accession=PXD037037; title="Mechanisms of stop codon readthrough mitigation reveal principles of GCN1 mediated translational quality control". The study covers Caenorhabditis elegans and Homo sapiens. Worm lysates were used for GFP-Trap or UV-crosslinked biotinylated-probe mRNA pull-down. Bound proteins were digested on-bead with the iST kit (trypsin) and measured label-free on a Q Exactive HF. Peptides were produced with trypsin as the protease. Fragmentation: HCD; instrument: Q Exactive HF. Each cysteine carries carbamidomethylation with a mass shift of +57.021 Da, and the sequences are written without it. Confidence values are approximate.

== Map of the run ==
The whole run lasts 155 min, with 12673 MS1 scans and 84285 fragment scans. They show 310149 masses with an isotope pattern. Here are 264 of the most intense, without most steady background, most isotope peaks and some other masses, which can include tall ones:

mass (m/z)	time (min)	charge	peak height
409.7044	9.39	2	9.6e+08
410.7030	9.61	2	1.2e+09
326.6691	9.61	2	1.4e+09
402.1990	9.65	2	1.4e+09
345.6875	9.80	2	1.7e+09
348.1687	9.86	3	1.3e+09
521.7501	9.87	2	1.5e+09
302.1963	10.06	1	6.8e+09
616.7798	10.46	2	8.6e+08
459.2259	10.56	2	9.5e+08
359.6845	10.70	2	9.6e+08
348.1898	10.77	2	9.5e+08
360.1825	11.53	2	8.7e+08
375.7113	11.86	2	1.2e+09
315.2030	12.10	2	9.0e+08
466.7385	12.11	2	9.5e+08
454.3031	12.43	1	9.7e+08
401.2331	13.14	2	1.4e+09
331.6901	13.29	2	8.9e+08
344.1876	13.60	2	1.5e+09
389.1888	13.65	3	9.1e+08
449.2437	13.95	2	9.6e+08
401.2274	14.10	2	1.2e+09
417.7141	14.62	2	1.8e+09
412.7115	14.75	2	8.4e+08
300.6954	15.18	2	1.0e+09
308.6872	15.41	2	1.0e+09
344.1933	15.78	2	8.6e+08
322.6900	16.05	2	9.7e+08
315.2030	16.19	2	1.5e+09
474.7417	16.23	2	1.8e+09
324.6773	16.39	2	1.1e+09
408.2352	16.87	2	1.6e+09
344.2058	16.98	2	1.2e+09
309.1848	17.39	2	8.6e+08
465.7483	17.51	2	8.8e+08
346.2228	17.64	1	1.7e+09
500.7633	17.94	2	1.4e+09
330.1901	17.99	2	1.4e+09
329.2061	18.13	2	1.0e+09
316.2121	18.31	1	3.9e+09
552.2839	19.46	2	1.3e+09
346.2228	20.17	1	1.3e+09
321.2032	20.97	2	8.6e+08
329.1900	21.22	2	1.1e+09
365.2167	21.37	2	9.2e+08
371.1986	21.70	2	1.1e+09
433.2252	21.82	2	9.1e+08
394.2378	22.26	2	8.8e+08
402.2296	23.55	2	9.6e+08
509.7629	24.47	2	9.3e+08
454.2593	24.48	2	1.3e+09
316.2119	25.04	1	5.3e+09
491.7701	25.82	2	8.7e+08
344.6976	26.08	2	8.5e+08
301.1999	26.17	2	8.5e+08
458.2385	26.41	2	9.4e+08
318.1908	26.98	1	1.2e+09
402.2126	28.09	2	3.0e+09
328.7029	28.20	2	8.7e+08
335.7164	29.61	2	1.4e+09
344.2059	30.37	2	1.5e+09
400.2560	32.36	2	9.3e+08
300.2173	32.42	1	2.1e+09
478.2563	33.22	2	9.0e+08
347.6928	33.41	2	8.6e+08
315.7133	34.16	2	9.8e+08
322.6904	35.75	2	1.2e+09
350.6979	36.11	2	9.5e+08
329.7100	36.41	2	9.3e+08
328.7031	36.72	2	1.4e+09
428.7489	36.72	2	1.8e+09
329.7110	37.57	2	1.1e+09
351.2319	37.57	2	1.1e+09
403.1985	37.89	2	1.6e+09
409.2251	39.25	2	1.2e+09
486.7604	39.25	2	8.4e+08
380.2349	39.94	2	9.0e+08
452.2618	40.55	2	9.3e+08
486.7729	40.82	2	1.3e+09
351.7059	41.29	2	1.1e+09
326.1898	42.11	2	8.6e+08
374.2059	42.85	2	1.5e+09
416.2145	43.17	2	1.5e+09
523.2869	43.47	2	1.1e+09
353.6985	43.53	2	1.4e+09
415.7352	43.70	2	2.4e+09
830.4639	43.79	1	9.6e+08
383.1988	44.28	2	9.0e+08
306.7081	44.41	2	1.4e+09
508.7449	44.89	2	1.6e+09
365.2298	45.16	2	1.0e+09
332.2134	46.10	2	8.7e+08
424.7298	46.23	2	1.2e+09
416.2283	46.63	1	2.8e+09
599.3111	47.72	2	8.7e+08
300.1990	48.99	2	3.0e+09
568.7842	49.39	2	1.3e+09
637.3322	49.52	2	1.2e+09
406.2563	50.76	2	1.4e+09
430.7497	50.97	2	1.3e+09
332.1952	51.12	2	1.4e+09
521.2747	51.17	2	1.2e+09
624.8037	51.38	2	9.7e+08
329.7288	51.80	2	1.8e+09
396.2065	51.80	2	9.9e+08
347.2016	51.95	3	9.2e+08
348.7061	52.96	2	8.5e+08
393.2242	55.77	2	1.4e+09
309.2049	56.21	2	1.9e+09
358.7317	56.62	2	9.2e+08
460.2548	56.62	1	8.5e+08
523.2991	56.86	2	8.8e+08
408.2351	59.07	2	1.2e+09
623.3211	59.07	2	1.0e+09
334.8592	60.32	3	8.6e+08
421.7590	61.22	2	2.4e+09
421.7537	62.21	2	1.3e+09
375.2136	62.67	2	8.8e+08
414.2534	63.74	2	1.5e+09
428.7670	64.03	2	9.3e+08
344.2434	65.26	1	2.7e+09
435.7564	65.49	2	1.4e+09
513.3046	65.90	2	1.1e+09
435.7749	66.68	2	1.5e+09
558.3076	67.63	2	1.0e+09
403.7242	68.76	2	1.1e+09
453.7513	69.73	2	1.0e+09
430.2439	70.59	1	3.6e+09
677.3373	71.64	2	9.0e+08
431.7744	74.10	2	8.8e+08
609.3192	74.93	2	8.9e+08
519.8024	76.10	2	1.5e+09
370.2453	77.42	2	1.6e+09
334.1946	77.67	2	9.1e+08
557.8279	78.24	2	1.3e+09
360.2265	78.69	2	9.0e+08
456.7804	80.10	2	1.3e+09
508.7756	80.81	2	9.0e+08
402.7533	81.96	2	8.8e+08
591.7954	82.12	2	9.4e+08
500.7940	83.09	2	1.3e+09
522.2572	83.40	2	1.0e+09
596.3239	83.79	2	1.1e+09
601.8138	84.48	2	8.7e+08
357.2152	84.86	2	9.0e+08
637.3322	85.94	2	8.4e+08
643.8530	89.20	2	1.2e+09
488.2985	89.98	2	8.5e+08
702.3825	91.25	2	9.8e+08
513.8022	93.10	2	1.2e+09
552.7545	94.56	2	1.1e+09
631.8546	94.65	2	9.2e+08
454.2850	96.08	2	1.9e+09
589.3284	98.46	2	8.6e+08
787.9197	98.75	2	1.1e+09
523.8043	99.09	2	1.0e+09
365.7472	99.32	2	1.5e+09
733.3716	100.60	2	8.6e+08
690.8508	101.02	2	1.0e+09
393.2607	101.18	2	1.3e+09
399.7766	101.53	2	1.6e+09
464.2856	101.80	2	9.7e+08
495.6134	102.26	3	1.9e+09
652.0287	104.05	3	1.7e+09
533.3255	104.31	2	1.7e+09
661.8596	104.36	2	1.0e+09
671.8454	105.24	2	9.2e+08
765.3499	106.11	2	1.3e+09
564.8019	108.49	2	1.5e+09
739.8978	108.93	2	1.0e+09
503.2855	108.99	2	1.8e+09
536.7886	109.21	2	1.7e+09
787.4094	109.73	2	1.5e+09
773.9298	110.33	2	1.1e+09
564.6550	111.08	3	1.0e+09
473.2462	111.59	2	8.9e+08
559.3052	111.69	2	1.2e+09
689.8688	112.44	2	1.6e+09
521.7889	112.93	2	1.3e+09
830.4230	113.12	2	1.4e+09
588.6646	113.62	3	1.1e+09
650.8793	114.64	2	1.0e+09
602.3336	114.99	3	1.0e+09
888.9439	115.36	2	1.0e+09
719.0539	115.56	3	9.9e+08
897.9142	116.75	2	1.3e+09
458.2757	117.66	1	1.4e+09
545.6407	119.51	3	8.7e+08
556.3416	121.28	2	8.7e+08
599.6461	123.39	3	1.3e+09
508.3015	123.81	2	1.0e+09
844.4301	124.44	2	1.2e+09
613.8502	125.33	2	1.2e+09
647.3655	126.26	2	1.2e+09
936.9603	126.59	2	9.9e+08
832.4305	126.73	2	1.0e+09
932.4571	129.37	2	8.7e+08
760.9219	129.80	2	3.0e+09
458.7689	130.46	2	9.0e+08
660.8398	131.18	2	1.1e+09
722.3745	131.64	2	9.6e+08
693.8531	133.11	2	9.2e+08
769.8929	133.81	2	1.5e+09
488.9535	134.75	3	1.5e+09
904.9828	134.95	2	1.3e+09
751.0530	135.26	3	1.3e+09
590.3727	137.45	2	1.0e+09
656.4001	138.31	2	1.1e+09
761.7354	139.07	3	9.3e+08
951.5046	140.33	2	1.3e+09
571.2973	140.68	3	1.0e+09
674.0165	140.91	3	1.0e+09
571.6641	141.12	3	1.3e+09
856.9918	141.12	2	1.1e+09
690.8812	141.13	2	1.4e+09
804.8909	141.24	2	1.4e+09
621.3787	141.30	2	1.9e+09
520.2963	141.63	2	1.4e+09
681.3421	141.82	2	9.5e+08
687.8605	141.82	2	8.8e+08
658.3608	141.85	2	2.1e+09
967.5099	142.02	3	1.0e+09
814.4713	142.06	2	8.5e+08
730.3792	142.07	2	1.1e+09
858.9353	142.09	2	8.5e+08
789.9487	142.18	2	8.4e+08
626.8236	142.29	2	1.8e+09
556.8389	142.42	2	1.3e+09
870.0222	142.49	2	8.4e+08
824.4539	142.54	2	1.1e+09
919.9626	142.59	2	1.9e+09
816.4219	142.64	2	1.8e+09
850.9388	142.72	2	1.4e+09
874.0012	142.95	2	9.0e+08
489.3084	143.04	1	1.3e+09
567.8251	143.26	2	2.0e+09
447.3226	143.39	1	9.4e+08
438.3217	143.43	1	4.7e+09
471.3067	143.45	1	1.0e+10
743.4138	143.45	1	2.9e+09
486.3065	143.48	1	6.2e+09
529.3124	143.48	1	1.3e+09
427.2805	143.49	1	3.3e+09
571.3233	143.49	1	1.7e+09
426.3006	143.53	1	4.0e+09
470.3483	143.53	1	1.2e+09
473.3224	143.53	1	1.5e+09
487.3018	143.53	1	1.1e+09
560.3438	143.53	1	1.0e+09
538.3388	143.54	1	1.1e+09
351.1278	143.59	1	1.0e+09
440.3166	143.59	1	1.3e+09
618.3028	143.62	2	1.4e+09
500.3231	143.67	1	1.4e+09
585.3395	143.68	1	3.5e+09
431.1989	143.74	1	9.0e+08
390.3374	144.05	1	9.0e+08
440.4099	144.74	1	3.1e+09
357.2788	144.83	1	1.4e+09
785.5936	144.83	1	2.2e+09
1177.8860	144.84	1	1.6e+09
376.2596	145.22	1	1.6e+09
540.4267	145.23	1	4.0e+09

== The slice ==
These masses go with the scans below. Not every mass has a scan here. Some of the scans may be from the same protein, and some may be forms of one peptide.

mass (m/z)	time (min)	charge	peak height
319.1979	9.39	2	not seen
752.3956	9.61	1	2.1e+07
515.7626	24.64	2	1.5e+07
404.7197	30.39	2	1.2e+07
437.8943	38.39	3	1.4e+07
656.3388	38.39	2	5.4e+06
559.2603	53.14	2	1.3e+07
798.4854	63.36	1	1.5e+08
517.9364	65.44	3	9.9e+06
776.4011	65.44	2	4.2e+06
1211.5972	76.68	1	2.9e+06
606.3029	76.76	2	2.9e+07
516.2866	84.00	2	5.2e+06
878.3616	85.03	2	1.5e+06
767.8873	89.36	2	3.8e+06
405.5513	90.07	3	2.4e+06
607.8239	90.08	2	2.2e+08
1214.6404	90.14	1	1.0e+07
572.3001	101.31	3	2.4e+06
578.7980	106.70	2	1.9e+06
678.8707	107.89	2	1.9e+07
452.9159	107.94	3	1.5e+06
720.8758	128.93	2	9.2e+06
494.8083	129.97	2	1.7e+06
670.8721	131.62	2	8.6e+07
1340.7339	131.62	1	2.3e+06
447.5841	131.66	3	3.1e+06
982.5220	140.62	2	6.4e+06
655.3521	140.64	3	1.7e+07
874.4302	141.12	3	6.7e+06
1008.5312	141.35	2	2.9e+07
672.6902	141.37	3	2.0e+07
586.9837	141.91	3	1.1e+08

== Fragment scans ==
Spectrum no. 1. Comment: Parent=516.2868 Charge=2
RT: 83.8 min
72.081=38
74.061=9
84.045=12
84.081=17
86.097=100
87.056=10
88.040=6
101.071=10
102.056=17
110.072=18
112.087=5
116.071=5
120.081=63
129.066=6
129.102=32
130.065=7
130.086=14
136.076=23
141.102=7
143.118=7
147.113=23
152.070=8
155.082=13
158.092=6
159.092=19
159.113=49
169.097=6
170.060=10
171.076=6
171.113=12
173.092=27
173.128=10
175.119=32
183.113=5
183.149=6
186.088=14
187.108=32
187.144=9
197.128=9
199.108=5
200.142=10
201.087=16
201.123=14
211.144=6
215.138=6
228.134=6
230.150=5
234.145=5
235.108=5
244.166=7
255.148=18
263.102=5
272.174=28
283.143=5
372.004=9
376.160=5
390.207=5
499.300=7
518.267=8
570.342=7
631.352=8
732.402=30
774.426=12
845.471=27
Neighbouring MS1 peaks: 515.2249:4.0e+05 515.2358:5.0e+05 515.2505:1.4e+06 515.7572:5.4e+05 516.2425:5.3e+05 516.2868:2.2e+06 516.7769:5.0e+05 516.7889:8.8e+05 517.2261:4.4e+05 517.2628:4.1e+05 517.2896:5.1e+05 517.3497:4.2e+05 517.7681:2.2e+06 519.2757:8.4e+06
Assignments: 175.119 y(1) +R; 272.174 y(2) +P; 499.300 y(4) +NI; 570.342 y(5) +A; 774.426 y(7) +GF; 845.471 y(8) +A; 187.108 b(2) +SV; 158.092 y(1)-NH3; 255.148 y(2)-NH3; 169.097 b(2)-H2O; 159.113 a(2); 230.150 a(3); 101.071 internal-AG-CO; 129.066 internal-AG; 143.118 internal-VA-CO; 171.113 internal-VA; 183.149 internal-IP-CO; 186.088 internal-AN; 211.144 internal-IP; 228.134 internal-NI; 72.081 V immonium; 86.097 L/I immonium; 87.056 N immonium; 112.087 R-NH3 immonium; 120.081 F immonium
First choice: SVAGFANIPR (confidence 0.99)
From: Uncharacterized protein C16C10.8 (C16C10.8, Q09464)

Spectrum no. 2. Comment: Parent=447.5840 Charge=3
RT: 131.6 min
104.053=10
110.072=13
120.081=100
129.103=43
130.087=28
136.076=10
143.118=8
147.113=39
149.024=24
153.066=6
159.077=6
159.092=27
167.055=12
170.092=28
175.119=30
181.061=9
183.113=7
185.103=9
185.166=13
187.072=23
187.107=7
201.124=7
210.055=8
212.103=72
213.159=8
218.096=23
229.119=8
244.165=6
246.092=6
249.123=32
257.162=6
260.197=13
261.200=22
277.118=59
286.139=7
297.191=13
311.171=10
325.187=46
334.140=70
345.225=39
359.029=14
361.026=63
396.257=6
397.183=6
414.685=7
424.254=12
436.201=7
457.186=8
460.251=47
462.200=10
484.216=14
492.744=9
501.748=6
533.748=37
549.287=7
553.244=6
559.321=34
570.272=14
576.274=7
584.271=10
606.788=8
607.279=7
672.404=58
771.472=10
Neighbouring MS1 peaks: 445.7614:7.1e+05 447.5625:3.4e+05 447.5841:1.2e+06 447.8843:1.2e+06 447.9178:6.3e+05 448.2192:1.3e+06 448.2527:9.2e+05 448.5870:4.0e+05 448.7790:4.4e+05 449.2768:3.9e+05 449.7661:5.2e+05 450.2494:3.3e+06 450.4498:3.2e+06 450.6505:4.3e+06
Assignments: 175.119 y(1) +R; 345.225 y(3) +AV; 460.251 y(4) +D; 559.321 y(5) +V; 672.404 y(6) +L; 771.472 y(7) +V; 246.092 b(2) +NM; 457.186 b(4) +PN; 570.272 b(5) +I; 257.162 y(2)-NH3; 553.244 b(5)-NH3; 218.096 a(2); 286.139 internal-VDA; 325.187 internal-PNI; 424.254 internal-PNIV; 104.053 M immonium
First choice: NMPNIVLVDAVR (confidence 0.99)
From: Probable 3-ketoacyl-CoA thiolase (hadb-1, P34255)

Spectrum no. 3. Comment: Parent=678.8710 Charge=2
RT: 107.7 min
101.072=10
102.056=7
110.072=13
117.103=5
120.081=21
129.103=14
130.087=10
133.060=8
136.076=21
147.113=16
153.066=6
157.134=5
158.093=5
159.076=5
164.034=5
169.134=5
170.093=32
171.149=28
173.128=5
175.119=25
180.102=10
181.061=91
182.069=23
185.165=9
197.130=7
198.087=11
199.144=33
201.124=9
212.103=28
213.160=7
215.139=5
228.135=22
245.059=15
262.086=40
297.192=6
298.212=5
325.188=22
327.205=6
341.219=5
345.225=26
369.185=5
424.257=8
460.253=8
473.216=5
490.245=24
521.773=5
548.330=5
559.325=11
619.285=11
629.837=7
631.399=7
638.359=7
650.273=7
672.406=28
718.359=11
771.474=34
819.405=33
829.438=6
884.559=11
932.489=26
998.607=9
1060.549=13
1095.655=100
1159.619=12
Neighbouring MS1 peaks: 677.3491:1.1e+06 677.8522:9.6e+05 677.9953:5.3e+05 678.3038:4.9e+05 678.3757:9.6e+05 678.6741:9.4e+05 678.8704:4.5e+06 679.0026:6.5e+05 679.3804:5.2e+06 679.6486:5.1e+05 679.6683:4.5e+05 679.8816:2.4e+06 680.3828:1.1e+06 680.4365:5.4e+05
Relative to scan 2, this peptide measures about 16.00 Da heavier. Recurring here: that scan's y(1), y(3), y(4), y(5), y(6) and y(7). Moved by the same mass: that scan's b(2) to 262.086.
Assignments: 175.119 y(1) +R; 345.225 y(3) +AV; 460.253 y(4) +D; 559.325 y(5) +V; 672.406 y(6) +L; 771.474 y(7) +V; 884.559 y(8) +I; 998.607 y(9) +N; 1095.655 y(10) +P; 548.330 y(10)^2; 262.086 b(2) +NM[Oxidation]; 158.093 y(1)-NH3; 198.087 b(2)-CH4SO; 245.059 b(2)-NH3; 325.188 internal-PNI; 327.205 internal-NIV; 424.257 internal-PNIV
First choice: NM[Oxidation]PNIVLVDAVR (confidence 0.99)
From: Probable 3-ketoacyl-CoA thiolase (hadb-1, P34255)
Probable second peptide in the scan: VVVQLTVEPMSR (2+), giving 199.144 b(2); 298.212 b(3); 490.245 y(4); 619.285 y(5); 718.359 y(6); 819.405 y(7); 932.489 y(8); 1060.549 y(9); 1159.619 y(10)

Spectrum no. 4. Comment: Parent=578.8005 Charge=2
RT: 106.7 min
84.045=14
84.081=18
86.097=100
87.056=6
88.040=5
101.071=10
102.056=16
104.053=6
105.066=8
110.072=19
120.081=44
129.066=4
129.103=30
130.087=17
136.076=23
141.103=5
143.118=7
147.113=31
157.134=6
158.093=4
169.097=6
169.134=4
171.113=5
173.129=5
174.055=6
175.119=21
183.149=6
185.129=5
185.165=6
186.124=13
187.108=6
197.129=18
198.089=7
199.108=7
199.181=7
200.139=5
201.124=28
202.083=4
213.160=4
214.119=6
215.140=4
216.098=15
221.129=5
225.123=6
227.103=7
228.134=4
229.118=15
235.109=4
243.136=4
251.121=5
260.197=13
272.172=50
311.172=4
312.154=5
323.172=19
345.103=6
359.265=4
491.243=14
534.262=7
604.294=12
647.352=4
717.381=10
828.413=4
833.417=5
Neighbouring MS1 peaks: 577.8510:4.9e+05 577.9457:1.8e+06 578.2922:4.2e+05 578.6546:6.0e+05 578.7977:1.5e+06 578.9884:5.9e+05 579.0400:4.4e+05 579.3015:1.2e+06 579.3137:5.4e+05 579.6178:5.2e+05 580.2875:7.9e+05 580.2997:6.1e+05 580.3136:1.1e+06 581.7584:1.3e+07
Assignments: 147.113 y(1) +K; 260.197 y(2) +L; 604.294 y(5) +DND; 717.381 y(6) +I; 225.123 b(2) +[Gln->pyro-Glu]-QI; 312.154 b(3) +S; 129.103 y(1)-H2O; 130.087 y(1)-NH3; 828.413 y(7)-NH3; 84.045 a(1); 197.129 a(2); 345.103 internal-DND; 84.081 K-NH3 immonium; 86.097 L/I immonium; 87.056 N immonium; 88.040 D immonium; 101.071 Q immonium
First choice: [Gln->pyro-Glu]-QISQIDNDLK (confidence 0.90)
From: V-type proton ATPase subunit C (vha-11, Q9XXU9)

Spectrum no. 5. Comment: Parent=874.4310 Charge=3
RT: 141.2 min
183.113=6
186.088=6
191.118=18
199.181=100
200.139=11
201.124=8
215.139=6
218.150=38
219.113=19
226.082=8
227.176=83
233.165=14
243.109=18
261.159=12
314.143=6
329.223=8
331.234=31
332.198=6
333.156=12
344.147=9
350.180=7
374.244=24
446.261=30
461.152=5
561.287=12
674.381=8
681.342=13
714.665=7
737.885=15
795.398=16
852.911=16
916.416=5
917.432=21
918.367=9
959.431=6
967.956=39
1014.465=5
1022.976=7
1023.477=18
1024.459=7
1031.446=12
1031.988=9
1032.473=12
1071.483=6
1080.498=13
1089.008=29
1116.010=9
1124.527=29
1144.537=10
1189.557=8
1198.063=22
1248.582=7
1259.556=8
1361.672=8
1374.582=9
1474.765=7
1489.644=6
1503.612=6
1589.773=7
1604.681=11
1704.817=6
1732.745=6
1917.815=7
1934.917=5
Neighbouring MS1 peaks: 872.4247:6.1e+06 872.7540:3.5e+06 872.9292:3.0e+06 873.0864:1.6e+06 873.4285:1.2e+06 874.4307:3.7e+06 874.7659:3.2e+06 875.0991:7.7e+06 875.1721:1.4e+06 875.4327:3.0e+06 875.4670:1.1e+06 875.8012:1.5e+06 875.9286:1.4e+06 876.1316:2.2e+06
Assignments: 218.150 y(2) +AK; 331.234 y(3) +L; 446.261 y(4) +D; 561.287 y(5) +D; 674.381 y(6) +L; 1248.582 y(10); 1361.672 y(11) +L; 681.342 y(11)^2; 1474.765 y(12) +I; 737.885 y(12)^2; 1589.773 y(13) +D; 795.398 y(13)^2; 1704.817 y(14) +D; 852.911 y(14)^2; 917.432 y(15)^2 +E; 1934.917 y(16) +T; 967.956 y(16)^2; 1031.988 y(17)^2 +Q; 1089.008 y(18)^2 +N; 1124.527 y(19)^2 +A; 1198.063 y(20)^2 +F; 227.176 b(2) +LL; 374.244 b(3) +F; 200.139 y(2)-H2O; 201.124 y(2)-NH3; 959.431 y(16)-NH3^2; 1022.976 y(17)-H2O^2; 1023.477 y(17)-NH3^2; 1080.498 y(18)-NH3^2; 1116.010 y(19)-NH3^2; 1189.557 y(20)-NH3^2; 199.181 a(2); 186.088 internal-AN; 191.118 internal-FA-CO; 219.113 internal-FA; 233.165 internal-LF-CO; 243.109 internal-NQ; 261.159 internal-LF; 332.198 internal-LFA; 333.156 internal-FAN; 344.147 internal-DDI; 461.152 internal-TEDD
First choice: LLFANQTEDDILCRQ[Deamidated]ELDDLAK (confidence 0.95)
From: NADH-cytochrome b5 reductase (hpo-19, O16521)

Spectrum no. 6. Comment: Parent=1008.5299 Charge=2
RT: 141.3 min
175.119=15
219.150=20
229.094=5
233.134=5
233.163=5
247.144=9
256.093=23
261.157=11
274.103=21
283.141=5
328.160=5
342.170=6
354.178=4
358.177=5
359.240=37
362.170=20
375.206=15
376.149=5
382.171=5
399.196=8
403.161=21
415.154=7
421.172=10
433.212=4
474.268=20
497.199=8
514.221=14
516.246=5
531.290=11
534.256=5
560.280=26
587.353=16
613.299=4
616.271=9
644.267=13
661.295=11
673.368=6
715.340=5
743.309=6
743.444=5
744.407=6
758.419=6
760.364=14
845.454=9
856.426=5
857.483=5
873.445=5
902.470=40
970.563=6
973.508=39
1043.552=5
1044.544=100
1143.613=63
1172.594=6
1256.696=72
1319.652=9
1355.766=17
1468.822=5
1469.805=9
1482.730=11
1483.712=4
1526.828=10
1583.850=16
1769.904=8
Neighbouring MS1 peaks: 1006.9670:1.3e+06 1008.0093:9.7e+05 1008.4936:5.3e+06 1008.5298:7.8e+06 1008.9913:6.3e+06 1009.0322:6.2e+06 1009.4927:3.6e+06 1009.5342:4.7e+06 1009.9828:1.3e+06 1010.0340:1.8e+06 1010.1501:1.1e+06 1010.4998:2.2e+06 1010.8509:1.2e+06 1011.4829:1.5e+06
Assignments: 175.119 y(1) +R; 359.240 y(3) +AL; 474.268 y(4) +D; 531.290 y(5) +G; 758.419 y(7) +NI; 845.454 y(8) +S; 902.470 y(9) +G; 973.508 y(10) +A; 1044.544 y(11) +A; 1143.613 y(12) +V; 1256.696 y(13) +L; 1355.766 y(14) +V; 1469.805 y(15) +N; 1526.828 y(16) +G; 1583.850 y(17) +G; 1769.904 y(19) +DA; 247.144 b(2) +FV; 362.170 b(3) +D; 433.212 b(4) +A; 661.295 b(7) +GGN; 760.364 b(8) +V; 873.445 b(9) +L; 1043.552 b(11) +VA; 644.267 b(7)-NH3; 856.426 b(9)-NH3; 219.150 a(2); 229.094 internal-GGN; 328.160 internal-GGNV
First choice: FVDAGGNVLVAAGSNIGDALR (confidence 0.99)
From: Dolichyl-diphosphooligosaccharide--protein glycosyltransferase 48 kDa subunit (ostb-1, P45971)

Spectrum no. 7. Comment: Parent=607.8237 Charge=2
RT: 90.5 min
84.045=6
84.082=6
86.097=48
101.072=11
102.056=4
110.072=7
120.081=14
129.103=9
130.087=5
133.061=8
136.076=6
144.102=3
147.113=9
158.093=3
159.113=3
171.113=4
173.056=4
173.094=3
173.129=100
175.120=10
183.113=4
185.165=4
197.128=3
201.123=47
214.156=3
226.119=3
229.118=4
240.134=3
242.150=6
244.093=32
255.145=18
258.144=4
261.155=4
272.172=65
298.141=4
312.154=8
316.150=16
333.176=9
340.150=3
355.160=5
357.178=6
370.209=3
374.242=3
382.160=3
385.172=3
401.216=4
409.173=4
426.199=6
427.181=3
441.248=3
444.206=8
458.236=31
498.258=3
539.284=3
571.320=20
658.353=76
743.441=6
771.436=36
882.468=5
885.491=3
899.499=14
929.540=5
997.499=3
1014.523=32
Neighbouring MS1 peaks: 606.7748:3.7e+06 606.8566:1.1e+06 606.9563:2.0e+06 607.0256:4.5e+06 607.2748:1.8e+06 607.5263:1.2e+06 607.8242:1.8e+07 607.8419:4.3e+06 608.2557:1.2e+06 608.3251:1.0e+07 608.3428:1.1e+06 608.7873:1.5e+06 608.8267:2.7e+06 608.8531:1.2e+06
Assignments: 175.120 y(1) +R; 272.172 y(2) +P; 401.216 y(3) +E; 458.236 y(4) +G; 571.320 y(5) +L; 658.353 y(6) +S; 771.436 y(7) +L; 899.499 y(8) +Q; 1014.523 y(9) +D; 201.123 b(2) +SL; 316.150 b(3) +D; 444.206 b(4) +Q; 158.093 y(1)-NH3; 255.145 y(2)-NH3; 882.468 y(8)-NH3; 441.248 y(8)-H2O^2; 997.499 y(9)-NH3; 183.113 b(2)-H2O; 298.141 b(3)-H2O; 426.199 b(4)-H2O; 427.181 b(4)-NH3; 539.284 b(5)-H2O; 173.129 a(2); 171.113 internal-LG; 214.156 internal-QL-CO; 229.118 internal-LD; 240.134 internal-SLG-H2O; 242.150 internal-QL; 244.093 internal-DQ; 258.144 internal-SLG; 357.178 internal-LDQ; 84.045 E-H2O immonium; 86.097 L/I immonium; 101.072 Q immonium; 102.056 E immonium
First choice: SLDQLSLGEPR (confidence 0.99)
From: Cytochrome c oxidase subunit 2 (ctc-2, P24894)

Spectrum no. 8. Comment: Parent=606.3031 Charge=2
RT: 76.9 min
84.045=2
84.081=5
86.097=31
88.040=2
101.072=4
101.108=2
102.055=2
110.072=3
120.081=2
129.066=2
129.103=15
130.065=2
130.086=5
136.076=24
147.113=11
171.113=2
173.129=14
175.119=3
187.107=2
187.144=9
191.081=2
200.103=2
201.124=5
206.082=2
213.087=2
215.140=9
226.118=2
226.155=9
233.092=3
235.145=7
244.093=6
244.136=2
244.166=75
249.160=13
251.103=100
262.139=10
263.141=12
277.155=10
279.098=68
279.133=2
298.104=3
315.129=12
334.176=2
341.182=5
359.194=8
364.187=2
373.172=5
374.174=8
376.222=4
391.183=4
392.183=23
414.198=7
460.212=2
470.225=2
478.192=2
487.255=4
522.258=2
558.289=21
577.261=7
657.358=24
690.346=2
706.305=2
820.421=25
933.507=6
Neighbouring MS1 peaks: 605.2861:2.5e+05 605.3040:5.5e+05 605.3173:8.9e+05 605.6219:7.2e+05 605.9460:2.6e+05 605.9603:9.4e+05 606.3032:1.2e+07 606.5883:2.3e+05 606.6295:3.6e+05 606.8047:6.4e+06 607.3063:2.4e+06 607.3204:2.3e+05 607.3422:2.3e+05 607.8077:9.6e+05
Assignments: 147.113 y(1) +K; 244.166 y(2) +P; 359.194 y(3) +D; 487.255 y(4) +Q; 558.289 y(5) +A; 657.358 y(6) +V; 820.421 y(7) +Y; 933.507 y(8) +L; 279.098 b(2) +DY; 392.183 b(3) +L; 129.103 y(1)-H2O; 130.086 y(1)-NH3; 226.155 y(2)-H2O; 341.182 y(3)-H2O; 470.225 y(4)-NH3; 374.174 b(3)-H2O; 88.040 a(1); 251.103 a(2); 364.187 a(3); 171.113 internal-VA; 200.103 internal-AQ; 213.087 internal-DP; 235.145 internal-YV-CO; 244.093 internal-QD; 249.160 internal-YL-CO; 263.141 internal-YV; 277.155 internal-YL; 315.129 internal-AQD; 334.176 internal-YVA; 376.222 internal-LYV; 414.198 internal-VAQD; 84.045 Q-NH3 immonium; 84.081 K-NH3 immonium; 86.097 L/I immonium; 101.072 Q immonium; 101.108 K immonium; 136.076 Y immonium
First choice: DYLYVAQDPK (confidence 0.99)
From: Probable 3-ketoacyl-CoA thiolase (hadb-1, P34255)

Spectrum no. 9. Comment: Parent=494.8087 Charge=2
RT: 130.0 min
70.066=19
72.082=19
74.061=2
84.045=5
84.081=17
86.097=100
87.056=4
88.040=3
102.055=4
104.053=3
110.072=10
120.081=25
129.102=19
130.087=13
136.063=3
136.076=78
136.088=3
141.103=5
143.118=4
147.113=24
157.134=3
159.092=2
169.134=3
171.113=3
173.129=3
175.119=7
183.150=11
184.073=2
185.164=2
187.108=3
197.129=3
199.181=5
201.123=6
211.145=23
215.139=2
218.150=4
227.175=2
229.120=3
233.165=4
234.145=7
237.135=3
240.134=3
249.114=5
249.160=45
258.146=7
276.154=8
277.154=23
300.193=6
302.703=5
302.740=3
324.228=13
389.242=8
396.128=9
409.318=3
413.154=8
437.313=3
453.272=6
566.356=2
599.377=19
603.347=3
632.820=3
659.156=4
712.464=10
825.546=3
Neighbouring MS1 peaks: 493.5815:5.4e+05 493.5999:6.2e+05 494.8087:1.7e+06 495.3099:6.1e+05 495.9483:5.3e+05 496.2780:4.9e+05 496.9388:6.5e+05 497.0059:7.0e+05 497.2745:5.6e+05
Assignments: 147.113 y(1) +K; 276.154 y(2) +E; 389.242 y(3) +I; 599.377 y(5) +PL; 300.193 y(5)^2; 712.464 y(6) +L; 825.546 y(7) +L; 277.154 b(2) +YL; 129.102 y(1)-H2O; 130.087 y(1)-NH3; 258.146 y(2)-H2O; 249.160 a(2); 183.150 internal-LP-CO; 199.181 internal-LL-CO; 211.145 internal-LP; 227.175 internal-LL; 324.228 internal-LLP; 437.313 internal-LLPL; 453.272 internal-PLIE; 70.066 P immonium; 84.045 E-H2O immonium; 84.081 K-NH3 immonium; 86.097 L/I immonium; 102.055 E immonium; 136.076 Y immonium
First choice: YLLPLIEK (confidence 0.99)
From: a variant or close relative of NADH-cytochrome b5 reductase (hpo-19, O16521)

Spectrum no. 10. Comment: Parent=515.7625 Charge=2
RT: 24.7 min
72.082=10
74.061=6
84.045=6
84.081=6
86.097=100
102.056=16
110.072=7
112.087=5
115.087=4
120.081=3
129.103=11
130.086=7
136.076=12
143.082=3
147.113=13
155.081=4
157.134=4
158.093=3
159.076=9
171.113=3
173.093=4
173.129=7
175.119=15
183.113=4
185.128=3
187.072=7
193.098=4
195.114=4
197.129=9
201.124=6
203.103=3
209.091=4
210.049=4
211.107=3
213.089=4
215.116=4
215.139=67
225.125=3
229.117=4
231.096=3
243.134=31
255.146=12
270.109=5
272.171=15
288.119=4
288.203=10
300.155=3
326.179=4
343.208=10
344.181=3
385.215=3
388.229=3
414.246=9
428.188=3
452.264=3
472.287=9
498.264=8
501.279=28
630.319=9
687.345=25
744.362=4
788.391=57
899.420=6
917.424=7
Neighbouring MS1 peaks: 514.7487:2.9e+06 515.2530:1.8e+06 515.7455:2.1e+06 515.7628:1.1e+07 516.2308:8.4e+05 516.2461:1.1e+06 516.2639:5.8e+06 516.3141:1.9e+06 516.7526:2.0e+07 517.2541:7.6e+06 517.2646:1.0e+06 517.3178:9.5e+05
Assignments: 175.119 y(1) +R; 272.171 y(2) +P; 343.208 y(3) +A; 414.246 y(4) +A; 501.279 y(5) +S; 630.319 y(6) +E; 687.345 y(7) +G; 788.391 y(8) +T; 917.424 y(9) +E; 243.134 b(2) +LE; 344.181 b(3) +T; 158.093 y(1)-NH3; 255.146 y(2)-NH3; 326.179 y(3)-NH3; 899.420 y(9)-H2O; 225.125 b(2)-H2O; 215.139 a(2); 115.087 internal-AA-CO; 143.082 internal-AA; 159.076 internal-TG; 187.072 internal-GE; 203.103 internal-ET-CO; 213.089 internal-ET-H2O; 231.096 internal-ET; 270.109 internal-ETG-H2O; 288.119 internal-ETG; 74.061 T immonium; 84.045 E-H2O immonium; 86.097 L/I immonium; 102.056 E immonium; 112.087 R-NH3 immonium
First choice: LETGESAAPR (confidence 0.99)
From: Large ribosomal subunit protein uL29m (mrpl-47, Q2L6V2)

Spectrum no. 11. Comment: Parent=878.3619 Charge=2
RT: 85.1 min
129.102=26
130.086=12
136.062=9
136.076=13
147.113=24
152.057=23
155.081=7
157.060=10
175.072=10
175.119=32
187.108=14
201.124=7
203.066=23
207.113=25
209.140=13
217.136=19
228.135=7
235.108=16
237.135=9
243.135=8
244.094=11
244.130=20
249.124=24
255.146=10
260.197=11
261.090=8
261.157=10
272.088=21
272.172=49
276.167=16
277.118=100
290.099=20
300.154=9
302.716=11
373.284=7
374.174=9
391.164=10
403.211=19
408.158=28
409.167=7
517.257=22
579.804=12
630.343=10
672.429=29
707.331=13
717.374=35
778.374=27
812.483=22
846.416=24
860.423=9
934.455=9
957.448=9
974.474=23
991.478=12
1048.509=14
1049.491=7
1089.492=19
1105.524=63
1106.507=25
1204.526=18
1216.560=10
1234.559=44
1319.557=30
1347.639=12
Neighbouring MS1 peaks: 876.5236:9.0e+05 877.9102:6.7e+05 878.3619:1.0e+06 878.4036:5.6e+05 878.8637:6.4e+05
Assignments: 175.119 y(1) +R; 272.172 y(2) +P; 403.211 y(3) +M; 517.257 y(4) +N; 630.343 y(5) +L; 717.374 y(6) +S; 846.416 y(7) +E; 974.474 y(8) +Q; 1089.492 y(9) +D; 1204.526 y(10) +D; 1319.557 y(11) +D; 203.066 b(2) +SD; 290.099 b(3) +S; 255.146 y(2)-NH3; 957.448 y(8)-NH3; 272.088 b(3)-H2O; 175.072 a(2)
First choice: SDSFDDDQESLNMPR (confidence 0.99)
From: Transmembrane protein (CELE_ZK688.11, Q27GV3)

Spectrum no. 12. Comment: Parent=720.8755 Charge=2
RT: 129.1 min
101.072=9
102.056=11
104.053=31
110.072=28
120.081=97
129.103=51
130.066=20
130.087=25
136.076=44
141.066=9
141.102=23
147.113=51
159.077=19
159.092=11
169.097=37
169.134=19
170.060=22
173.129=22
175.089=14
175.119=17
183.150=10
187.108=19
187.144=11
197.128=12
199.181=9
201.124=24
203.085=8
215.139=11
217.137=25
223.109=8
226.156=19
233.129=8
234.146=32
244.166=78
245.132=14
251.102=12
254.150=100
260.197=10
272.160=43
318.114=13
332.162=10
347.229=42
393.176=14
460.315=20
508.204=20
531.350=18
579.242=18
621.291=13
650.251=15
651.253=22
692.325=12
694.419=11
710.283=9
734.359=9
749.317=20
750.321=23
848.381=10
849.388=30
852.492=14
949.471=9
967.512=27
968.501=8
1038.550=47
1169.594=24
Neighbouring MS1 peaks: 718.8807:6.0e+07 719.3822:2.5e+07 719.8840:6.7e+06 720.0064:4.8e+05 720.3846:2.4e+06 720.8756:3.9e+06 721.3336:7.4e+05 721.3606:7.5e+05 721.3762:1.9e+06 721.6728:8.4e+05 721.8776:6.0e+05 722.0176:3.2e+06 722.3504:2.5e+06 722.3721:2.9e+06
Assignments: 147.113 y(1) +K; 234.146 y(2) +S; 347.229 y(3) +L; 460.315 y(4) +I; 531.350 y(5) +A; 694.419 y(6) +Y; 852.492 y(8) +SA; 967.512 y(9) +D; 1038.550 y(10) +A; 1169.594 y(11) +M; 159.077 b(2) +AS; 272.160 b(3) +I; 129.103 y(1)-H2O; 130.087 y(1)-NH3; 141.066 b(2)-H2O; 254.150 b(3)-H2O; 244.166 a(3); 173.129 internal-SI-CO; 175.089 internal-MA-CO; 201.124 internal-SI; 203.085 internal-MA; 217.137 internal-IM-CO; 245.132 internal-IM; 318.114 internal-MAD; 332.162 internal-SIM; 393.176 internal-SAYA; 104.053 M immonium; 136.076 Y immonium
First choice: ASIMADSAYAILSK (confidence 0.99)
From: Hydroxysteroid dehydrogenase-like protein 2 (dhs-18, Q18639)

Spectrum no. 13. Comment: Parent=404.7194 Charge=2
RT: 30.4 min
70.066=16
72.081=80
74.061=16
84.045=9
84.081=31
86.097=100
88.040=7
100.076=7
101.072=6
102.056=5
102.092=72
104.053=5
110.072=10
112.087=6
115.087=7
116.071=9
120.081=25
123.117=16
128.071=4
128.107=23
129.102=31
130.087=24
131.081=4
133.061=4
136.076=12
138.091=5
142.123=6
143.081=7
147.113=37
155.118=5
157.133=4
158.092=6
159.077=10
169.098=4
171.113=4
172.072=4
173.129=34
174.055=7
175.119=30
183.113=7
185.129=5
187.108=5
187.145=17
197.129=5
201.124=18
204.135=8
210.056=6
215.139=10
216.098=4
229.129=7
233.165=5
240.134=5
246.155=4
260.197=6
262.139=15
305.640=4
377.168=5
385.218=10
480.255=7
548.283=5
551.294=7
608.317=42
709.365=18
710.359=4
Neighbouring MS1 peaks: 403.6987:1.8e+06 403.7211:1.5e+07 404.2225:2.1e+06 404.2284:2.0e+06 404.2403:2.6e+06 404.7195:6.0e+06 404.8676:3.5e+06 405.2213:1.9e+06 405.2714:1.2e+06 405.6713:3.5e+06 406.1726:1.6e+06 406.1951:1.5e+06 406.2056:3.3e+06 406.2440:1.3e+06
Assignments: 175.119 y(1) +R; 246.155 y(2) +A; 480.255 y(4) +SF; 551.294 y(5) +A; 608.317 y(6) +G; 709.365 y(7) +T; 201.124 b(2) +VT; 158.092 y(1)-NH3; 229.129 y(2)-NH3; 183.113 b(2)-H2O; 240.134 b(3)-H2O; 173.129 a(2); 216.098 internal-GAS; 72.081 V immonium; 74.061 T immonium; 112.087 R-NH3 immonium; 120.081 F immonium
First choice: VTGASFAR (confidence 0.99)
From: U3 small nucleolar ribonucleoprotein protein imp3 (C48B6.2, O01513)

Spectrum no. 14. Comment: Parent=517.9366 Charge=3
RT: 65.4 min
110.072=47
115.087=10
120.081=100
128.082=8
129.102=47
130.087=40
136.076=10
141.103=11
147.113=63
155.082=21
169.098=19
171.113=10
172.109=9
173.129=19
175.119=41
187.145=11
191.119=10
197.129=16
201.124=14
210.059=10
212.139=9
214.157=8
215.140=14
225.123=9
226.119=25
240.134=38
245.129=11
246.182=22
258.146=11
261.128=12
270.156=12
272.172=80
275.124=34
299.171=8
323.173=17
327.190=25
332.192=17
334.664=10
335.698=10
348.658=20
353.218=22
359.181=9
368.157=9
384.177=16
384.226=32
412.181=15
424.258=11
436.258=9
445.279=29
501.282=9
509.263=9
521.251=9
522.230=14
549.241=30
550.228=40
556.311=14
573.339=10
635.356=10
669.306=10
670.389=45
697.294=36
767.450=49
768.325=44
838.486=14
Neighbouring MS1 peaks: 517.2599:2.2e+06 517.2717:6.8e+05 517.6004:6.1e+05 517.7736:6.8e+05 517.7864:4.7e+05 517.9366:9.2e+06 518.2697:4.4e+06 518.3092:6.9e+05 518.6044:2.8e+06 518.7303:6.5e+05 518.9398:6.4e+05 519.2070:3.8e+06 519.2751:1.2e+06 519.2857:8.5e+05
Assignments: 147.113 y(1) +K; 332.192 y(3) +GQ; 445.279 y(4) +L; 573.339 y(5) +Q; 670.389 y(6) +P; 335.698 y(6)^2; 767.450 y(7) +P; 384.226 y(7)^2; 838.486 y(8) +A; 129.102 y(1)-H2O; 130.087 y(1)-NH3; 258.146 y(2)-NH3; 556.311 y(5)-NH3; 327.190 y(6)-NH3^2; 412.181 b(4)-H2O; 549.241 b(5)-H2O; 550.228 b(5)-NH3; 275.124 b(5)-H2O^2; 697.294 b(6)-NH3; 348.658 b(6)-H2O^2; 768.325 b(7)-NH3; 384.177 b(7)-H2O^2; 172.109 a(2); 141.103 internal-AP-CO; 169.098 internal-AP; 171.113 internal-LG; 226.119 internal-PQ; 299.171 internal-QLG; 323.173 internal-PPQ; 368.157 internal-TEH; 436.258 internal-PPQL; 110.072 H immonium; 120.081 F immonium
First choice: QATEHFAPPQLGQK (confidence 0.99)
From: Large ribosomal subunit protein uL29m (mrpl-47, Q2L6V2)

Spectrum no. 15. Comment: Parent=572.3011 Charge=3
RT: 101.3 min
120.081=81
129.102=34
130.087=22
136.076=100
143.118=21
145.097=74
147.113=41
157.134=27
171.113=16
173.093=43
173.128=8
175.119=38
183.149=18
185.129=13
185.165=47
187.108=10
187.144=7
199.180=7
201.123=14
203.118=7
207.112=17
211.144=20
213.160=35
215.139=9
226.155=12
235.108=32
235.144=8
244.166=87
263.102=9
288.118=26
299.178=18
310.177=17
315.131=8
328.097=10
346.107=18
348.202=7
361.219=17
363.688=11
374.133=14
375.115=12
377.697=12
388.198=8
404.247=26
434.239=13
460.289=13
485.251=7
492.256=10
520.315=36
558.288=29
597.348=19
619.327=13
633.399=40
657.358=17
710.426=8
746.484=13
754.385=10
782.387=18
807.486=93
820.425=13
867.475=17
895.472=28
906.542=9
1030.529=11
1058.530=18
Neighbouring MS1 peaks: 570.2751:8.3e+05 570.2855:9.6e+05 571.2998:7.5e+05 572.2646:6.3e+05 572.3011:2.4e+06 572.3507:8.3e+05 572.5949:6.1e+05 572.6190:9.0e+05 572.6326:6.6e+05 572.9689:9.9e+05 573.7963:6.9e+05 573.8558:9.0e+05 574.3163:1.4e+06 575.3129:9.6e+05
Against scan 8, the neutral mass is about 503.29 Da heavier. The peaks in common include that scan's y(1), y(2), y(5), y(6) and y(7). Shifted by that mass: scan 8's b(2) to 782.387 (b(6) here), b(3) to 895.472 (b(7) here).
Assignments: 147.113 y(1) +K; 244.166 y(2) +P; 558.288 y(5) +AQD; 657.358 y(6) +V; 820.425 y(7) +Y; 235.108 b(2) +AY; 619.327 b(5) +LRD; 782.387 b(6) +Y; 895.472 b(7) +L; 1058.530 b(8) +Y; 129.102 y(1)-H2O; 130.087 y(1)-NH3; 226.155 y(2)-H2O; 207.112 a(2); 754.385 a(6); 867.475 a(7); 315.131 internal-AQD; 136.076 Y immonium
First choice: AYLRDYLYVAQDPK (confidence 0.99)
From: Probable 3-ketoacyl-CoA thiolase (hadb-1, P34255)

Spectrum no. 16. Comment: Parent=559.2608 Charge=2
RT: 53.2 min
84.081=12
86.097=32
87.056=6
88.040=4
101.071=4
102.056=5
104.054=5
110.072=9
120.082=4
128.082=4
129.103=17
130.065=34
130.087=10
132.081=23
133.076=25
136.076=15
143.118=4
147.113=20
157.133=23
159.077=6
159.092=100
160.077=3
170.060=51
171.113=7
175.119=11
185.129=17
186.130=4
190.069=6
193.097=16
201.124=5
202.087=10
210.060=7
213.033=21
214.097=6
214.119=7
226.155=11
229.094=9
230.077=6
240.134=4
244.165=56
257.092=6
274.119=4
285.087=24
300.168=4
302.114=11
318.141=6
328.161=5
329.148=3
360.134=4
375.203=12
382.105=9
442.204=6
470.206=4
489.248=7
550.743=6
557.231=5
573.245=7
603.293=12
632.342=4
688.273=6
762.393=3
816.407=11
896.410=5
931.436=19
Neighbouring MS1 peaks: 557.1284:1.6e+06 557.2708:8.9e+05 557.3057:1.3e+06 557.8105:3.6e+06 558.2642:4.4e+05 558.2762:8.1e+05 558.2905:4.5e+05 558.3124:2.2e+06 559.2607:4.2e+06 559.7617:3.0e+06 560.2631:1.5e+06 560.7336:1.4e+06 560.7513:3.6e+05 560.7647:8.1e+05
Assignments: 147.113 y(1) +K; 244.165 y(2) +P; 375.203 y(3) +M; 489.248 y(4) +N; 603.293 y(5) +N; 816.407 y(7) +NV; 931.436 y(8) +D; 302.114 b(2) +WD; 129.103 y(1)-H2O; 130.087 y(1)-NH3; 226.155 y(2)-H2O; 274.119 a(2); 550.743 p-NH3^2; 328.161 internal-NVN; 329.148 internal-DNV; 360.134 internal-NNM; 442.204 internal-NVNN; 84.081 K-NH3 immonium; 87.056 N immonium; 88.040 D immonium; 104.054 M immonium; 159.092 W immonium
First choice: WDNVNNMPK (confidence 0.99)
From: LiPid Depleted (lpd-9, Q22641)

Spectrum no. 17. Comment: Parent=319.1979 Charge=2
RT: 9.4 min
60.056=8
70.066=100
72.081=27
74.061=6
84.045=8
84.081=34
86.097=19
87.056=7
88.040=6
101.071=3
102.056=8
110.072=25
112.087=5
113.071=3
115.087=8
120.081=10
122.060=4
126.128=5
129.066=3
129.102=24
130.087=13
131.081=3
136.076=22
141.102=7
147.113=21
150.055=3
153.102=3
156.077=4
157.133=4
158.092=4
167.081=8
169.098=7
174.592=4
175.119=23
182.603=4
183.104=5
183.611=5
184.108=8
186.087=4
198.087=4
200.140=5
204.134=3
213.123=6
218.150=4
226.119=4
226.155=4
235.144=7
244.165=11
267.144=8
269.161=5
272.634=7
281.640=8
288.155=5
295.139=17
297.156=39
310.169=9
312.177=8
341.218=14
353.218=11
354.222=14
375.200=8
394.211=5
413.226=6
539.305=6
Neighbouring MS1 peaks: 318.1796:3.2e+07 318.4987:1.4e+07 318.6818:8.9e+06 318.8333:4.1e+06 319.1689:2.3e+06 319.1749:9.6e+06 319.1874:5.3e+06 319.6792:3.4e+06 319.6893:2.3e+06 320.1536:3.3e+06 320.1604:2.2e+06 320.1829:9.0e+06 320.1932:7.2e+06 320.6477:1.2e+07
Assignments: no assignments
First choice: no peptide assigned

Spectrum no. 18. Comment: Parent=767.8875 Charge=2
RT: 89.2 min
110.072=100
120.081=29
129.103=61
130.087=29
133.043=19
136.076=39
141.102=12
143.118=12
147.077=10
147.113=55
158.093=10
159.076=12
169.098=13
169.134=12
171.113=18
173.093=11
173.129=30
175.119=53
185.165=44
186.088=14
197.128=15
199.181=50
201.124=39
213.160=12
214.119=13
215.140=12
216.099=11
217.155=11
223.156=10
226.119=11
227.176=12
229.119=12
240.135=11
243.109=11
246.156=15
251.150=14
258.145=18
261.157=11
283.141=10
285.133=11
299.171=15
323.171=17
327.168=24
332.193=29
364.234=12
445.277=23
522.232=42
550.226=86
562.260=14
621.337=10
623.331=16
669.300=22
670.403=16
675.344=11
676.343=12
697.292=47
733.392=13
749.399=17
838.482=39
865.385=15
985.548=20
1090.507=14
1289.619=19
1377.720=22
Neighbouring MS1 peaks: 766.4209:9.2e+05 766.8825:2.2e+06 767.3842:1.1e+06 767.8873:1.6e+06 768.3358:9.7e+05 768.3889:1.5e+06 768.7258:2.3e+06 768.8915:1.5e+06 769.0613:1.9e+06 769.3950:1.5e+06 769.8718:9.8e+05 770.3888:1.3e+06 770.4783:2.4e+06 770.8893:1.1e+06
Compared with scan 14, this peptide measures about 17.03 Da lighter. Recurring here: scan 14's y(1), y(3), y(4) and y(8).
Assignments: 147.113 y(1) +K; 332.193 y(3) +GQ; 445.277 y(4) +L; 838.482 y(8); 985.548 y(9) +F; 550.226 b(5); 697.292 b(6) +F; 865.385 b(8) +AP; 1090.507 b(10) +PQ; 129.103 y(1)-H2O; 130.087 y(1)-NH3; 258.145 y(2)-NH3; 522.232 a(5); 669.300 a(6); 299.171 internal-QLG; 323.171 internal-PPQ; 621.337 internal-PPQLGQ; 110.072 H immonium; 120.081 F immonium
First choice: [Gln->pyro-Glu]-QATEHFAPPQLGQK (confidence 0.90)
From: Large ribosomal subunit protein uL29m (mrpl-47, Q2L6V2)

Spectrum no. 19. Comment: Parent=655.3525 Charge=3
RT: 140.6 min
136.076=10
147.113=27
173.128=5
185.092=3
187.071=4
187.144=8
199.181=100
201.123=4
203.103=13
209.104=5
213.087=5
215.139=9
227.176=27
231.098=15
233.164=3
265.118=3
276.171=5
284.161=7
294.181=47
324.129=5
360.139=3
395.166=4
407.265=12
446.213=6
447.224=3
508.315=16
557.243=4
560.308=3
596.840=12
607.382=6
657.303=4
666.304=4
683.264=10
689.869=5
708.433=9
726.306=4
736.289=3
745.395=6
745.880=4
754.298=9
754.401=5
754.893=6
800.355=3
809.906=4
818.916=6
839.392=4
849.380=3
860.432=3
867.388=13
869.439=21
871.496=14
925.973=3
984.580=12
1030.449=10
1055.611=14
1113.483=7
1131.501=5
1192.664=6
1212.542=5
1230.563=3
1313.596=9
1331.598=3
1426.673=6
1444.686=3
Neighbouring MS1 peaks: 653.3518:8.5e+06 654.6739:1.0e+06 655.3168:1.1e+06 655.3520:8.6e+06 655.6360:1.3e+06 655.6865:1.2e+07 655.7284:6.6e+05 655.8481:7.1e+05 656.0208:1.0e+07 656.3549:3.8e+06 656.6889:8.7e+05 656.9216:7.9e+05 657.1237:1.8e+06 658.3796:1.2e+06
Assignments: 147.113 y(1) +K; 294.181 y(2) +F; 407.265 y(3) +L; 508.315 y(4) +T; 607.382 y(5) +V; 708.433 y(6) +T; 871.496 y(7) +Y; 984.580 y(8) +L; 1055.611 y(9) +A; 1192.664 y(10) +H; 596.840 y(10)^2; 689.869 y(12)^2 +GE; 754.401 y(13)^2 +E; 818.916 y(14)^2 +E; 869.439 y(15)^2 +T; 925.973 y(16)^2 +L; 227.176 b(2) +LL; 276.171 y(2)-H2O; 745.395 y(13)-H2O^2; 745.880 y(13)-NH3^2; 809.906 y(14)-H2O^2; 860.432 y(15)-H2O^2; 446.213 b(8)-H2O^2; 199.181 a(2); 173.128 internal-TV-CO; 187.071 internal-EG; 187.144 internal-LT-CO; 201.123 internal-TV; 203.103 internal-TE-CO; 209.104 internal-HA; 213.087 internal-TE-H2O; 215.139 internal-LT; 231.098 internal-TE; 265.118 internal-YT; 324.129 internal-GEH; 360.139 internal-TEE; 395.166 internal-GEHA; 136.076 Y immonium
First choice: LLTEEGEHALYTVTLFK (confidence 0.99)
From: V-type proton ATPase subunit C (vha-11, Q9XXU9)

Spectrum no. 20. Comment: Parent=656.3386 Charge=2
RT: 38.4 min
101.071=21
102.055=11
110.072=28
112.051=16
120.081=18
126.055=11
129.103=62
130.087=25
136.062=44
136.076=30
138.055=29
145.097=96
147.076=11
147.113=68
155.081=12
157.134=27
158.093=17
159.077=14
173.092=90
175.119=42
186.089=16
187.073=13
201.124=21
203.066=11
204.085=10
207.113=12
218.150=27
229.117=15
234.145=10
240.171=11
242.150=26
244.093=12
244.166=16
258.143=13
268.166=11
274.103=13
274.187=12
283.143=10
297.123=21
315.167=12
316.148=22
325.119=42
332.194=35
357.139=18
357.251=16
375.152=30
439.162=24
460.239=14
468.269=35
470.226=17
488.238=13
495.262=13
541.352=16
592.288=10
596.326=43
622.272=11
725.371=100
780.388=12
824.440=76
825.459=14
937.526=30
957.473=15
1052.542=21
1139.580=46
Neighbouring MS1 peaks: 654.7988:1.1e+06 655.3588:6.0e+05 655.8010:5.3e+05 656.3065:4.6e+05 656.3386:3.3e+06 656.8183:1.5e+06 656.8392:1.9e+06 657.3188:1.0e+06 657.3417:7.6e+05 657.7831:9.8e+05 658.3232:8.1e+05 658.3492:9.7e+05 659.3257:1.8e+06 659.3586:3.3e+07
Assignments: 175.119 y(1) +R; 274.187 y(2) +V; 468.269 y(4) +GH; 596.326 y(5) +Q; 725.371 y(6) +E; 824.440 y(7) +V; 937.526 y(8) +L; 1052.542 y(9) +D; 1139.580 y(10) +S; 173.092 b(2) +TA; 375.152 b(4) +SD; 488.238 b(5) +L; 158.093 y(1)-NH3; 155.081 b(2)-H2O; 357.139 b(4)-H2O; 470.226 b(5)-H2O; 145.097 a(2); 460.239 a(5); 159.077 internal-AS; 186.089 internal-QG; 201.124 internal-DL-CO; 203.066 internal-SD; 229.117 internal-DL; 274.103 internal-ASD; 316.148 internal-SDL; 101.071 Q immonium; 102.055 E immonium; 110.072 H immonium
First choice: TASDLVEQGHVR (confidence 0.99)
From: U3 small nucleolar ribonucleoprotein protein imp3 (C48B6.2, O01513)

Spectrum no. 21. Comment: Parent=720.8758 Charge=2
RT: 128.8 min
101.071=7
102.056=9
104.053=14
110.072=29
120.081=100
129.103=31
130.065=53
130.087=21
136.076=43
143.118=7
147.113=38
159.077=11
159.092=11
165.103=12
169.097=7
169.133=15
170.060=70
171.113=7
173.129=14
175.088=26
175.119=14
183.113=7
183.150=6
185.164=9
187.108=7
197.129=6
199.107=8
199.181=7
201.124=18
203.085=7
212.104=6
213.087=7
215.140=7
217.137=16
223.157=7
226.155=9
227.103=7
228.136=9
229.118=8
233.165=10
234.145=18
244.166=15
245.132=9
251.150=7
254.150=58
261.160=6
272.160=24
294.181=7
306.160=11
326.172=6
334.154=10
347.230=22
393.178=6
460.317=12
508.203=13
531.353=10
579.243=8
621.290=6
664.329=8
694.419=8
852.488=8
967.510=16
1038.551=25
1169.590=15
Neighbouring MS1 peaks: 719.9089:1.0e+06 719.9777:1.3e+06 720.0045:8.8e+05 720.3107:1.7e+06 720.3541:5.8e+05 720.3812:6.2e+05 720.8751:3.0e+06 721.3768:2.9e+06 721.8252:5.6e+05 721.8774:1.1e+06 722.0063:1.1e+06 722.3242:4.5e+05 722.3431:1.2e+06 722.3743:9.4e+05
The same precursor as scan 12 and at about the same time. The peaks in common include scan 12's y(3), y(4), y(5), y(6), y(8), y(9), y(10) and y(11).
Assignments: 147.113 y(1) +K; 234.145 y(2) +S; 347.230 y(3) +L; 460.317 y(4) +I; 531.353 y(5) +A; 694.419 y(6) +Y; 852.488 y(8) +SA; 967.510 y(9) +D; 1038.551 y(10) +A; 1169.590 y(11) +M; 159.077 b(2) +AS; 272.160 b(3) +I; 129.103 y(1)-H2O; 130.087 y(1)-NH3; 254.150 b(3)-H2O; 244.166 a(3); 393.178 internal-SAYA; 104.053 M immonium; 136.076 Y immonium
First choice: ASIMADSAYAILSK (confidence 0.99)
From: Hydroxysteroid dehydrogenase-like protein 2 (dhs-18, Q18639)

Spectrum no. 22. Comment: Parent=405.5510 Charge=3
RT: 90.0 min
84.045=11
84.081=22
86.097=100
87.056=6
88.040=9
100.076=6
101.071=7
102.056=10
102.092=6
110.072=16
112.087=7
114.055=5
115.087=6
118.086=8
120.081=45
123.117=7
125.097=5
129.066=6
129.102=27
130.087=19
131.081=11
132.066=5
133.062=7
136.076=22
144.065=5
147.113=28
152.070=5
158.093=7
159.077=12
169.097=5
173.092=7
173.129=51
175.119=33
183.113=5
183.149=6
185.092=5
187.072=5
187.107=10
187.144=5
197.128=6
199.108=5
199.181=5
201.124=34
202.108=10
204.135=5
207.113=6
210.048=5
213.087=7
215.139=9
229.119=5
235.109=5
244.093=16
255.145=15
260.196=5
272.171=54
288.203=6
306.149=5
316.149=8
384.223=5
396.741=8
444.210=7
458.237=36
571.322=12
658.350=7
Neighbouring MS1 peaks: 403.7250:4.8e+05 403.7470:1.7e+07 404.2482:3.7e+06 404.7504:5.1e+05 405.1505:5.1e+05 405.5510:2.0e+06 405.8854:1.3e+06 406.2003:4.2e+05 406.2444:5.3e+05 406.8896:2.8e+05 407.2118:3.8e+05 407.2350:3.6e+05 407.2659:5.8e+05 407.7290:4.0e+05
The same neutral mass as scan 7, at another charge and at about the same time. Shared peaks include scan 7's b(2), b(3), b(4), y(1), y(2), y(4), y(5) and y(6).
Assignments: 175.119 y(1) +R; 272.171 y(2) +P; 458.237 y(4) +GE; 571.322 y(5) +L; 658.350 y(6) +S; 201.124 b(2) +SL; 316.149 b(3) +D; 444.210 b(4) +Q; 158.093 y(1)-NH3; 255.145 y(2)-NH3; 183.113 b(2)-H2O; 173.129 a(2); 159.077 internal-GE-CO; 187.072 internal-GE; 229.119 internal-LD; 244.093 internal-DQ; 84.045 E-H2O immonium; 86.097 L/I immonium; 88.040 D immonium; 101.071 Q immonium; 102.056 E immonium; 112.087 R-NH3 immonium
First choice: SLDQLSLGEPR (confidence 0.99)
From: Cytochrome c oxidase subunit 2 (ctc-2, P24894)

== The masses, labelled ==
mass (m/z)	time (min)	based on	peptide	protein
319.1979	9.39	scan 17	unknown	-
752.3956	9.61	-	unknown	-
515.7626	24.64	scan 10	LETGESAAPR	mrpl-47
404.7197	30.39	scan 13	VTGASFAR	C48B6.2
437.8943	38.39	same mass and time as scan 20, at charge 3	TASDLVEQGHVR	C48B6.2
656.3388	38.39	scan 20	TASDLVEQGHVR	C48B6.2
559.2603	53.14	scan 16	WDNVNNMPK	lpd-9
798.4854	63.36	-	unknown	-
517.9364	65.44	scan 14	QATEHFAPPQLGQK	mrpl-47
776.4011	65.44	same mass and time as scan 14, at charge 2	QATEHFAPPQLGQK	mrpl-47
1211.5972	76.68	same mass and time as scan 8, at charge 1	DYLYVAQDPK	hadb-1
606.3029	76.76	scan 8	DYLYVAQDPK	hadb-1
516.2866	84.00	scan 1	SVAGFANIPR	C16C10.8
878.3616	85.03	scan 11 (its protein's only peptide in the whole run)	SDSFDDDQESLNMPR	Transmembrane protein (Q27GV3) (rests on one peptide)
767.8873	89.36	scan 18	[Gln->pyro-Glu]-QATEHFAPPQLGQK	mrpl-47
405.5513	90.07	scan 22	SLDQLSLGEPR	ctc-2
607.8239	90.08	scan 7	SLDQLSLGEPR	ctc-2
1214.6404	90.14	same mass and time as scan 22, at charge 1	SLDQLSLGEPR	ctc-2
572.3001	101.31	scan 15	AYLRDYLYVAQDPK	hadb-1
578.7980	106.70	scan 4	[Gln->pyro-Glu]-QISQIDNDLK	vha-11
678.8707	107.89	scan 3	NM[Oxidation]PNIVLVDAVR	hadb-1
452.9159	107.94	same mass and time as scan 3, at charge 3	NM[Oxidation]PNIVLVDAVR	hadb-1
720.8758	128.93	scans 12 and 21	ASIMADSAYAILSK	dhs-18
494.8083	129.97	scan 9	YLLPLIEK	a variant or close relative of hpo-19
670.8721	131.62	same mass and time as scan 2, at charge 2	NMPNIVLVDAVR	hadb-1
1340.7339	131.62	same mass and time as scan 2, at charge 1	NMPNIVLVDAVR	hadb-1
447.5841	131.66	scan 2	NMPNIVLVDAVR	hadb-1
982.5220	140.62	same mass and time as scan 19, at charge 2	LLTEEGEHALYTVTLFK	vha-11
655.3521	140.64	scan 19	LLTEEGEHALYTVTLFK	vha-11
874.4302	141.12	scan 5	LLFANQTEDDILCRQ[Deamidated]ELDDLAK	hpo-19
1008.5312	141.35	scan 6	FVDAGGNVLVAAGSNIGDALR	ostb-1
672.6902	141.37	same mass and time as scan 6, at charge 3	FVDAGGNVLVAAGSNIGDALR	ostb-1
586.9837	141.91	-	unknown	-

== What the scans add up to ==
- Scans 2, 3, 8 and 15: 3 peptides of Probable 3-ketoacyl-CoA thiolase (hadb-1, P34255). These scans cover residues 22-33 and 309-322 of its 448 residues.
- Scans 4 and 19: 2 peptides of V-type proton ATPase subunit C (vha-11, Q9XXU9). These scans cover residues 130-139 and 217-233 of its 384 residues.
- Scans 5 and 9: 2 peptides of NADH-cytochrome b5 reductase (hpo-19, O16521) or of its close relatives.
- Scans 10, 14 and 18: 2 peptides of Large ribosomal subunit protein uL29m (mrpl-47, Q2L6V2). These scans cover residues 141-150 and 165-178 of its 234 residues.
- Scans 13 and 20: 2 peptides of U3 small nucleolar ribonucleoprotein protein imp3 (C48B6.2, O01513). These scans cover residues 100-107 and 125-136 of its 183 residues.